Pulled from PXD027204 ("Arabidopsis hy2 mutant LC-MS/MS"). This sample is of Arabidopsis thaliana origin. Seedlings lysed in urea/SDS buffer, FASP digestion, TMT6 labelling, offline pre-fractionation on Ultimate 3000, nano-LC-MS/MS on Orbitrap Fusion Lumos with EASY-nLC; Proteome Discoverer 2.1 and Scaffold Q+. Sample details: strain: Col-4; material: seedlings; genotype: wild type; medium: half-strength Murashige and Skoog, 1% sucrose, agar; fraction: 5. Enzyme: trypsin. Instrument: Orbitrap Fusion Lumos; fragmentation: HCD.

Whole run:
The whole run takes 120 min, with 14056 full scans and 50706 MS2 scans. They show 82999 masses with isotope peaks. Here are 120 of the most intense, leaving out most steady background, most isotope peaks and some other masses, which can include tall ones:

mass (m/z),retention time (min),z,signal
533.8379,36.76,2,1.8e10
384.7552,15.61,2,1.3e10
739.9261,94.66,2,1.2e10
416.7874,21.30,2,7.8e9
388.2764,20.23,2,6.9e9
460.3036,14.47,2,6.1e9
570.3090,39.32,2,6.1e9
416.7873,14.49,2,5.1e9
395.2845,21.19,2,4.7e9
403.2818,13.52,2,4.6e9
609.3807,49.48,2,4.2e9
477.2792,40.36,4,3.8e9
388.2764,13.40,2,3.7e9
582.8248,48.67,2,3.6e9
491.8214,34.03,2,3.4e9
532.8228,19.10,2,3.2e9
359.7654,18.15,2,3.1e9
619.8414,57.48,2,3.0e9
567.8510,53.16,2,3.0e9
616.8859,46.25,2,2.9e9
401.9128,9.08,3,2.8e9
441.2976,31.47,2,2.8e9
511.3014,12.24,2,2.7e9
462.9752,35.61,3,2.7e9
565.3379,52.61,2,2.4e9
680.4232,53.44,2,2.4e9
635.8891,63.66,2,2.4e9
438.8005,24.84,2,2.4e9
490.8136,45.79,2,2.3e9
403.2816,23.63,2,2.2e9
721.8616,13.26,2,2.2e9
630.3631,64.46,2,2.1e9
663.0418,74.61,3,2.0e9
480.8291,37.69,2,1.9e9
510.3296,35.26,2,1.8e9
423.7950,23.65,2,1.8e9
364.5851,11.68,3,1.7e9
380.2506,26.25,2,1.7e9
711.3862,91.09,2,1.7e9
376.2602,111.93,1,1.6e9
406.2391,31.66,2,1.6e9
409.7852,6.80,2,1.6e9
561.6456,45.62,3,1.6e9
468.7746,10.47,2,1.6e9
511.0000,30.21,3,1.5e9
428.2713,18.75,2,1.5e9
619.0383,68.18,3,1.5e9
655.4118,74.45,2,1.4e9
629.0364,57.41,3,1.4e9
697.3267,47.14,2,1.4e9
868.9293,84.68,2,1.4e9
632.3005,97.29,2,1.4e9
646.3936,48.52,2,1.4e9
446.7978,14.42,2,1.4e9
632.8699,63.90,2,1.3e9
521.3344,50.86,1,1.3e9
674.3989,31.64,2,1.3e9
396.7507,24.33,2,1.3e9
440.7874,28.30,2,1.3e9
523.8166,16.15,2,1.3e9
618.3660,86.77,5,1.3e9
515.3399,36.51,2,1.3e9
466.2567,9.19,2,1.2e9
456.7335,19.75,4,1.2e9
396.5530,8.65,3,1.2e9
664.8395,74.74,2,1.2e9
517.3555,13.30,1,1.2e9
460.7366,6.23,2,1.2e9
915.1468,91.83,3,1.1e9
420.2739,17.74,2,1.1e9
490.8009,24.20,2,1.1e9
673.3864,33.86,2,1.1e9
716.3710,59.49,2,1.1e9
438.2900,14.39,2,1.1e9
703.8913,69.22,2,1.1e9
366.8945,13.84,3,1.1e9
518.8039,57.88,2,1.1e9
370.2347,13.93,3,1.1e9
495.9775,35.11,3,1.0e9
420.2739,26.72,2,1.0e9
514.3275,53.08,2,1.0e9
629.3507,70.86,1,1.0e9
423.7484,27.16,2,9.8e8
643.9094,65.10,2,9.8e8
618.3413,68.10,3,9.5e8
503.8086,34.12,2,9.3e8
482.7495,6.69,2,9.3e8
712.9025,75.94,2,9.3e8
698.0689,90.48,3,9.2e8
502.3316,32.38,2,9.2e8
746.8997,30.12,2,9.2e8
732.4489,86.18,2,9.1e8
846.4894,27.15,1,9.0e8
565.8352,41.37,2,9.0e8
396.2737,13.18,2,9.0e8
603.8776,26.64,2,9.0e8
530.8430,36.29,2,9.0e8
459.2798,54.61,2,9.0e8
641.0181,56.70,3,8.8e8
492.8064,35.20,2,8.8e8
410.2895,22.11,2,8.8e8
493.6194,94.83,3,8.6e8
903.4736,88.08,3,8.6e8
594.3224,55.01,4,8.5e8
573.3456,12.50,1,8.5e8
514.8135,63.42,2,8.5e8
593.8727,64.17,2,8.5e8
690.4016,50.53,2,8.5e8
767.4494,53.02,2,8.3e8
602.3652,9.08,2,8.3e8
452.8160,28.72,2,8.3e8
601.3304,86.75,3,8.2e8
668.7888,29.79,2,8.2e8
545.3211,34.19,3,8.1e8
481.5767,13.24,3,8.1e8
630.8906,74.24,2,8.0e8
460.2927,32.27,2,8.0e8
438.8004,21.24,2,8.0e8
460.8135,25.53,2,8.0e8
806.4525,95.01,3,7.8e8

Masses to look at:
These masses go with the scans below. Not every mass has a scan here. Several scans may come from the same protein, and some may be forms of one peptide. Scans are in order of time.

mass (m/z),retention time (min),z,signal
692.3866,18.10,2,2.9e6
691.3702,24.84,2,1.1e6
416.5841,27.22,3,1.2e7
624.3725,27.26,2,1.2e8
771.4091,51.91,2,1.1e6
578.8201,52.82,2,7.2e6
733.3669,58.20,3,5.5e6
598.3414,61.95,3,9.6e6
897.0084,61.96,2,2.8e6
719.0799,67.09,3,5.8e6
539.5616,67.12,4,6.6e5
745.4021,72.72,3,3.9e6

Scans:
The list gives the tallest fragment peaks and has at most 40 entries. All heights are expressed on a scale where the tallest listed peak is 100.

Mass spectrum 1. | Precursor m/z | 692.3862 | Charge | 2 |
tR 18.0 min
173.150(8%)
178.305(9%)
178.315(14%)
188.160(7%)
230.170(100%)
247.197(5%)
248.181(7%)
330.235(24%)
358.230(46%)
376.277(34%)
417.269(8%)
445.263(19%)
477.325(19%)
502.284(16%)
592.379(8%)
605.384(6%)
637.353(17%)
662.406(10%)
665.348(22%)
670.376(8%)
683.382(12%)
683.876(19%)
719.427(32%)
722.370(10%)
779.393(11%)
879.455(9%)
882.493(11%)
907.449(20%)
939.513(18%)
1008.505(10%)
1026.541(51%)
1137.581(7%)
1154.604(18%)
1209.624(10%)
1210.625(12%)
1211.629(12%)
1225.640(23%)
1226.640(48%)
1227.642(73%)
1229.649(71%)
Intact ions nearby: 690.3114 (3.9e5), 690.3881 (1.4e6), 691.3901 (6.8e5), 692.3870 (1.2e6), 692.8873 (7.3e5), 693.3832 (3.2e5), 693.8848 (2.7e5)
Plausible peptides:
  (tmt)-QSGYGGQTK(tmt)	firm, 99%
From: Large ribosomal subunit protein eL42z/eL42y (RPL36AA, O23290)
Interpreted peaks:
m/z 230.17: tag ion
m/z 330.24: a1
m/z 358.23: b1
m/z 376.28: y1
m/z 417.27: a2
m/z 445.26: b2
m/z 477.33: y2
m/z 502.28: b3
m/z 605.38: y3
m/z 637.35: a4
m/z 662.41: y4
m/z 665.35: b4
m/z 683.38: prec-H2O(2+)
m/z 683.88: prec-NH3(2+)
m/z 719.43: y5
m/z 722.37: b5
m/z 779.39: b6
m/z 879.46: a7
m/z 882.49: y6
m/z 907.45: b7
m/z 939.51: y7
m/z 1008.51: b8
m/z 1026.54: y8

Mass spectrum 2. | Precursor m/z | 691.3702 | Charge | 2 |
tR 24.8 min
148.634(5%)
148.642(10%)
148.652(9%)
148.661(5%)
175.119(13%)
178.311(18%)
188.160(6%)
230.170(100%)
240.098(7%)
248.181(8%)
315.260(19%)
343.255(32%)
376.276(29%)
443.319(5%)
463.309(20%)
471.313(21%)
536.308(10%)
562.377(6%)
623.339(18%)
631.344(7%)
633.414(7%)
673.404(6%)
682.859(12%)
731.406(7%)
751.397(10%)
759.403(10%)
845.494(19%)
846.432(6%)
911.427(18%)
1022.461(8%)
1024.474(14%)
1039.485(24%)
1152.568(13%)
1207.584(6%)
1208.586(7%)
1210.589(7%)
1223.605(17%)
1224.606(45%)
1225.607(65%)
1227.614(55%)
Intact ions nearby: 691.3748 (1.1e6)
Plausible peptides:
  (tmt)-LQC(cam)QSC(cam)K(tmt)	firm, 99%
From: Large ribosomal subunit protein eL42z/eL42y (RPL36AA, O23290)
Interpreted peaks:
m/z 230.17: tag ion
m/z 315.26: a1
m/z 343.26: b1
m/z 376.28: y1
m/z 443.32: a2
m/z 471.31: b2
m/z 536.31: y2
m/z 623.34: y3
m/z 631.34: b3
m/z 682.86: prec-NH3(2+)
m/z 731.41: a4
m/z 751.40: y4
m/z 759.40: b4
m/z 846.43: b5
m/z 911.43: y5
m/z 1022.46: y6-NH3
m/z 1039.49: y6

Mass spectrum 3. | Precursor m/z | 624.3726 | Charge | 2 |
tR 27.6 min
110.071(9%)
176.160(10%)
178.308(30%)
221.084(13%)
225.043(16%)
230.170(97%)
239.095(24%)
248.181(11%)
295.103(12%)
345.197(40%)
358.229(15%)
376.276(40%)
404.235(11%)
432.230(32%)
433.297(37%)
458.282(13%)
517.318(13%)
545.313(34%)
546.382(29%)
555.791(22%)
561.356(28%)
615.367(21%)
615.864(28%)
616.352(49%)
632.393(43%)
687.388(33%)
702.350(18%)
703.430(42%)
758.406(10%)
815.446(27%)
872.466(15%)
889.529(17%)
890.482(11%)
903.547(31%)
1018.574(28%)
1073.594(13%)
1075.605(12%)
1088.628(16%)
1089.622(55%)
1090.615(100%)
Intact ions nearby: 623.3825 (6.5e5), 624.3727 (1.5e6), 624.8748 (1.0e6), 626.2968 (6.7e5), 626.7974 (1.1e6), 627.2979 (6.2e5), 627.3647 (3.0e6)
Plausible peptides:
  (tmt)-DSLAAQGK(tmt)	firm, 99%
From: Large ribosomal subunit protein eL42z/eL42y (RPL36AA, O23290)
Interpreted peaks:
m/z 230.17: tag ion
m/z 345.20: b1
m/z 376.28: y1
m/z 404.24: a2
m/z 432.23: b2
m/z 433.30: y2
m/z 517.32: a3
m/z 545.31: b3
m/z 561.36: y3
m/z 615.37: prec-H2O(2+)
m/z 615.86: prec-NH3(2+)
m/z 616.35: b4
m/z 632.39: y4
m/z 687.39: b5
m/z 703.43: y5
m/z 815.45: b6
m/z 872.47: b7
m/z 903.55: y7

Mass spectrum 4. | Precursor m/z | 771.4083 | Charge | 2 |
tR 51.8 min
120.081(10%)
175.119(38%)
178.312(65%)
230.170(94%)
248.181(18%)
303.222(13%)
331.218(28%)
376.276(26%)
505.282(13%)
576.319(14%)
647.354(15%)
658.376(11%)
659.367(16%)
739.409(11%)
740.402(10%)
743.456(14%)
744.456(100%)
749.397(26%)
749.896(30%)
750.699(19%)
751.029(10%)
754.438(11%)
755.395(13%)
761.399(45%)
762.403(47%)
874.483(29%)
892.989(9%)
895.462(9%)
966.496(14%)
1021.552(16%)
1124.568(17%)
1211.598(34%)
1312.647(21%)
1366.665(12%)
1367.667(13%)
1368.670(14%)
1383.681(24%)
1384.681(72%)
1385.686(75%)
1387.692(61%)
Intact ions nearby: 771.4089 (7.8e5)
Plausible peptides:
  (tmt)-TSSAANLFTGSTR	firm, 99%
From: Protein-tyrosine-phosphatase PTP1 (PTP1, O82656)
Interpreted peaks:
m/z 120.08: immonium F
m/z 175.12: y1
m/z 230.17: tag ion
m/z 303.22: a1
m/z 331.22: b1
m/z 505.28: b3
m/z 576.32: b4
m/z 647.35: b5
m/z 761.40: b6
m/z 762.40: prec-H2O(2+)
m/z 874.48: b7
m/z 895.46: y8
m/z 966.50: y9
m/z 1021.55: b8
m/z 1124.57: y11
m/z 1211.60: y12

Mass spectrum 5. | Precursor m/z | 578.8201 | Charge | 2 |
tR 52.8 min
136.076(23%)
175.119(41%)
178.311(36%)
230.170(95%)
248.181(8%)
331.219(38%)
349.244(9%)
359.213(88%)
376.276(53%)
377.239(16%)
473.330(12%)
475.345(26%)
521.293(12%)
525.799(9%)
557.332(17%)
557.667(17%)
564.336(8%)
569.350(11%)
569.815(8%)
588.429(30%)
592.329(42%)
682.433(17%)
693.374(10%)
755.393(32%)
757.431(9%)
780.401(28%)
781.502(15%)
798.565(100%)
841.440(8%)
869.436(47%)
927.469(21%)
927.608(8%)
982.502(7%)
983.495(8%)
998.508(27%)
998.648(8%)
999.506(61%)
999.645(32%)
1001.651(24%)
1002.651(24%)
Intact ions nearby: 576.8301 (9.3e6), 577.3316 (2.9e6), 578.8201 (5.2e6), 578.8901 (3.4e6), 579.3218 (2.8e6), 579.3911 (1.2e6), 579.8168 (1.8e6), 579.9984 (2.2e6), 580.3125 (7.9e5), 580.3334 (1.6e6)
Plausible peptides:
  (tmt)-FSGAYNLR	firm, 99%
From: Bromo domain-containing protein (C24_LOCUS2110, A0A5S9VDK4)
Interpreted peaks:
m/z 136.08: immonium Y
m/z 175.12: y1
m/z 230.17: tag ion
m/z 349.24: a1
m/z 377.24: b1
m/z 521.29: b3
m/z 564.34: a4
m/z 569.82: prec-H2O(2+)
m/z 592.33: b4
m/z 693.37: y6
m/z 755.39: b5
m/z 780.40: y7
m/z 841.44: a6
m/z 869.44: b6

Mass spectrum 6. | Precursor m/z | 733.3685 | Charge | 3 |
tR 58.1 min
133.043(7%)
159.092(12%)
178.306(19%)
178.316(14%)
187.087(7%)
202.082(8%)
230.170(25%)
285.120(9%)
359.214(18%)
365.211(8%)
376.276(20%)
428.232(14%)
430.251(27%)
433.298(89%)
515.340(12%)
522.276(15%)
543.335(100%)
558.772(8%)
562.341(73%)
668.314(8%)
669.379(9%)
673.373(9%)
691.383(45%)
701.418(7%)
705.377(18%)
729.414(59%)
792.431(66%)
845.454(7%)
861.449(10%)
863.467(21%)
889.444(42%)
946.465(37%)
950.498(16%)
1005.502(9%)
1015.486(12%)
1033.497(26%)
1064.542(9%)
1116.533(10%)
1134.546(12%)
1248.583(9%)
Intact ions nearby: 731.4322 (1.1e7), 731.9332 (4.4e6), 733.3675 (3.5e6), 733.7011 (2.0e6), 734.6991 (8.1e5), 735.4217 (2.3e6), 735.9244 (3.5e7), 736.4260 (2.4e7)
Plausible peptides:
  (tmt)-EAIWC(cam)GSTNSATEEGK(tmt)	firm, 99%
From: Arginase 1, mitochondrial (ARGAH1, P46637)
Interpreted peaks:
m/z 133.04: immonium C(cam)
m/z 159.09: immonium W
m/z 202.08: internal-NS
m/z 230.17: tag ion
m/z 359.21: b1
m/z 376.28: y1
m/z 430.25: b2
m/z 433.30: y2
m/z 515.34: a3
m/z 543.34: b3
m/z 562.34: y3
m/z 673.37: y4-H2O
m/z 691.38: y4
m/z 701.42: a4
m/z 729.41: b4
m/z 792.43: y5
m/z 845.45: y6-H2O
m/z 861.45: a5
m/z 863.47: y6
m/z 889.44: b5
m/z 946.47: b6
m/z 950.50: y7
m/z 1005.50: a7
m/z 1015.49: b7-H2O
m/z 1033.50: b7
m/z 1064.54: y8
m/z 1116.53: b8-H2O
m/z 1134.55: b8
m/z 1248.58: b9

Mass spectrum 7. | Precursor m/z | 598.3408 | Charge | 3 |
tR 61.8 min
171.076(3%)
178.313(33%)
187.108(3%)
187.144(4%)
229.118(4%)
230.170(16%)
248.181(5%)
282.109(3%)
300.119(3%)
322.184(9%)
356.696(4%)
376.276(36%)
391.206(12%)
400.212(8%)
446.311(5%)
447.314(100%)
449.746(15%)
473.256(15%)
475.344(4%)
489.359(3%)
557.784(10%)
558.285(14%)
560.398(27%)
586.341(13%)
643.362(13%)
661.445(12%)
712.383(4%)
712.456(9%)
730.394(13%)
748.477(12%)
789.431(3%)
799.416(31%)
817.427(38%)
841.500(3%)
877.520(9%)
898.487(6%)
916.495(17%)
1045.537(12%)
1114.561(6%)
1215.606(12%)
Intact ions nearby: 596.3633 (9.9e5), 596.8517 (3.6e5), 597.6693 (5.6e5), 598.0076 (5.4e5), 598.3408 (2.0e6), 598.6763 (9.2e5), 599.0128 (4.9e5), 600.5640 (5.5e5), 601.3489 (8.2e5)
Plausible peptides:
  (tmt)-DQIGSSVESTIAK(tmt)	firm, 99%
From: Putative BPI/LBP family protein At1g04970 (At1g04970, Q9MAU5)
Interpreted peaks:
m/z 187.11: internal-SV
m/z 229.12: internal-VE
m/z 230.17: tag ion
m/z 376.28: y1
m/z 447.31: y2
m/z 473.26: b2
m/z 560.40: y3
m/z 586.34: b3
m/z 643.36: b4
m/z 661.45: y4
m/z 712.38: b5-H2O
m/z 730.39: b5
m/z 748.48: y5
m/z 789.43: a6
m/z 799.42: b6-H2O
m/z 817.43: b6
m/z 877.52: y6
m/z 898.49: b7-H2O
m/z 916.50: b7
m/z 1045.54: b8
m/z 1114.56: b9-H2O
m/z 1215.61: b10-H2O

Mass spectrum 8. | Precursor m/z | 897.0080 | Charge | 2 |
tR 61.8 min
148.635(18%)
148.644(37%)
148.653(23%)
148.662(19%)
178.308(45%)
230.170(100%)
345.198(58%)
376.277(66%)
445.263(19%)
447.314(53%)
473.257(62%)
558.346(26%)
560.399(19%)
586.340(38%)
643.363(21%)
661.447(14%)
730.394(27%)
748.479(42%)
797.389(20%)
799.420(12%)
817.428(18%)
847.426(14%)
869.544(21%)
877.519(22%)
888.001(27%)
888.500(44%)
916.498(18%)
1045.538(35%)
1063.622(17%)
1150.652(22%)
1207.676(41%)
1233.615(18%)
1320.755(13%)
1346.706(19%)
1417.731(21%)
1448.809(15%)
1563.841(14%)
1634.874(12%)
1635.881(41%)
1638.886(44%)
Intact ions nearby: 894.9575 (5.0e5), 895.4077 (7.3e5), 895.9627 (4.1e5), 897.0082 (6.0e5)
Same neutral mass as scan 7, at another charge and at about the same time. Shared peaks include scan 7's b7, b8, y1, y2, y3, y4, y5 and y6.
Plausible peptides:
  (tmt)-DQIGSSVESTIAK(tmt)	firm, 99%
From: Putative BPI/LBP family protein At1g04970 (At1g04970, Q9MAU5)
Interpreted peaks:
m/z 230.17: tag ion
m/z 345.20: b1
m/z 376.28: y1
m/z 445.26: a2
m/z 447.31: y2
m/z 473.26: b2
m/z 558.35: a3
m/z 560.40: y3
m/z 586.34: b3
m/z 643.36: b4
m/z 661.45: y4
m/z 730.39: b5
m/z 748.48: y5
m/z 799.42: b6-H2O
m/z 817.43: b6
m/z 877.52: y6
m/z 888.00: prec-H2O(2+)
m/z 888.50: prec-NH3(2+)
m/z 916.50: b7
m/z 1045.54: b8
m/z 1063.62: y8
m/z 1150.65: y9
m/z 1207.68: y10
m/z 1233.62: b10
m/z 1320.76: y11
m/z 1346.71: b11
m/z 1417.73: b12
m/z 1448.81: y12

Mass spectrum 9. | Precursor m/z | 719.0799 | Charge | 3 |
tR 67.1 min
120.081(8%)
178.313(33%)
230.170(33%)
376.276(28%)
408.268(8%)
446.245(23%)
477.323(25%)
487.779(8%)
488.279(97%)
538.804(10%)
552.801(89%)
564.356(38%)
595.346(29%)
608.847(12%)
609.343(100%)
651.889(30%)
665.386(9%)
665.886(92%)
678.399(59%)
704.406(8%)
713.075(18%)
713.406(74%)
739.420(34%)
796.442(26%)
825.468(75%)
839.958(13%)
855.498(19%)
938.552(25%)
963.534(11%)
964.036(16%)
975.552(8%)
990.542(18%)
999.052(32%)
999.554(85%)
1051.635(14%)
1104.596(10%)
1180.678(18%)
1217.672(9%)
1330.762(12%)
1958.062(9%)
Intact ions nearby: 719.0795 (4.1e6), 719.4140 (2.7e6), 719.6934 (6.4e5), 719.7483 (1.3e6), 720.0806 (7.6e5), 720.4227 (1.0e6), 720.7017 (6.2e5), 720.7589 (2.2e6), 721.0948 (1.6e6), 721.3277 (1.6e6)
Plausible peptides:
  (tmt)-TDK(tmt)GDELLFNSTK(tmt)	firm, 99%
From: glucose-6-phosphate 1-epimerase (At4g23730, A0A1P8B8W1)
Interpreted peaks:
m/z 120.08: immonium F
m/z 230.17: tag ion
m/z 376.28: y1
m/z 446.25: b2
m/z 477.32: y2
m/z 488.28: b5(2+)
m/z 552.80: b6(2+)
m/z 564.36: y3
m/z 609.34: b7(2+)
m/z 665.89: b8(2+)
m/z 678.40: y4
m/z 713.08: prec-H2O(3+)
m/z 713.41: prec-NH3(3+)
m/z 739.42: b9(2+)
m/z 796.44: b10(2+)
m/z 825.47: y5
m/z 839.96: b11(2+)
m/z 855.50: y11(2+)
m/z 938.55: y6
m/z 975.55: b5
m/z 1051.64: y7
m/z 1104.60: b6
m/z 1180.68: y8
m/z 1217.67: b7
m/z 1330.76: b8

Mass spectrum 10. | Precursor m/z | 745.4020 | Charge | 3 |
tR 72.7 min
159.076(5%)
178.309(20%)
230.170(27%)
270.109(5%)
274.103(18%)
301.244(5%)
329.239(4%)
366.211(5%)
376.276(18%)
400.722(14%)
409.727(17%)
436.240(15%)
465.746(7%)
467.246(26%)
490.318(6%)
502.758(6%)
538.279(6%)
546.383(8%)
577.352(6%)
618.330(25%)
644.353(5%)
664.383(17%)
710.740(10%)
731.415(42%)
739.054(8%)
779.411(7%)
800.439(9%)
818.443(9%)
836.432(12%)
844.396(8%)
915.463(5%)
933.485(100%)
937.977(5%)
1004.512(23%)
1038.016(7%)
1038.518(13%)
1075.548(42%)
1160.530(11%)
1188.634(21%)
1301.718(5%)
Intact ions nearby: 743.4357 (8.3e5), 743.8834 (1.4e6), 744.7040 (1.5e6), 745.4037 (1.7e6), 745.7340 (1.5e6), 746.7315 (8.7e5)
Plausible peptides:
  (tmt)-TASEISADALIPGDSSNK(tmt)	firm, 99%
From: Bromo domain-containing protein (C24_LOCUS2110, A0A5S9VDK4)
Interpreted peaks:
m/z 159.08: internal-AS
m/z 230.17: tag ion
m/z 270.11: internal-PGD
m/z 274.10: internal-SAD
m/z 376.28: y1
m/z 467.25: y7(2+)
m/z 490.32: y2
m/z 577.35: y3
m/z 618.33: b4
m/z 664.38: y4
m/z 731.42: b5
m/z 779.41: y5
m/z 800.44: b6-H2O
m/z 818.44: b6
m/z 836.43: y6
m/z 933.49: y7
m/z 1004.51: b8
m/z 1075.55: b9
m/z 1188.63: b10
m/z 1301.72: b11

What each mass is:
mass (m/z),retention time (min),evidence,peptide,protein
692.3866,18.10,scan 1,(tmt)-QSGYGGQTK(tmt),RPL36AA
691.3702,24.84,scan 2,(tmt)-LQC(cam)QSC(cam)K(tmt),RPL36AA
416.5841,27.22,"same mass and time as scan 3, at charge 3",(tmt)-DSLAAQGK(tmt),RPL36AA
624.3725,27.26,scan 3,(tmt)-DSLAAQGK(tmt),RPL36AA
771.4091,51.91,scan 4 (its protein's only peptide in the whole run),(tmt)-TSSAANLFTGSTR,PTP1 (rests on one peptide)
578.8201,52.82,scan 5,(tmt)-FSGAYNLR,Bromo domain-containing protein (A0A5S9VDK4)
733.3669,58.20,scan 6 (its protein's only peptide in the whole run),(tmt)-EAIWC(cam)GSTNSATEEGK(tmt),ARGAH1 (rests on one peptide)
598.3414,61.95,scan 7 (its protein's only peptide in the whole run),(tmt)-DQIGSSVESTIAK(tmt),At1g04970 (rests on one peptide)
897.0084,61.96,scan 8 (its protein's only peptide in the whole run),(tmt)-DQIGSSVESTIAK(tmt),At1g04970 (rests on one peptide)
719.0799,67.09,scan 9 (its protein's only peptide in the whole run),(tmt)-TDK(tmt)GDELLFNSTK(tmt),glucose-6-phosphate 1-epimerase (A0A1P8B8W1) (rests on one peptide)
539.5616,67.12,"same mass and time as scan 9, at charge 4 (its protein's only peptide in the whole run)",(tmt)-TDK(tmt)GDELLFNSTK(tmt),glucose-6-phosphate 1-epimerase (A0A1P8B8W1) (rests on one peptide)
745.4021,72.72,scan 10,(tmt)-TASEISADALIPGDSSNK(tmt),Bromo domain-containing protein (A0A5S9VDK4)

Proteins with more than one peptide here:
- Scans 1, 2 and 3: 3 peptides of Large ribosomal subunit protein eL42z/eL42y (RPL36AA, O23290). These scans cover residues 33-40, 47-55 and 72-78 of its 105 residues.
- Scans 5 and 10: 2 peptides of Bromo domain-containing protein (C24_LOCUS2110, A0A5S9VDK4). These scans cover residues 315-340 of its 652 residues.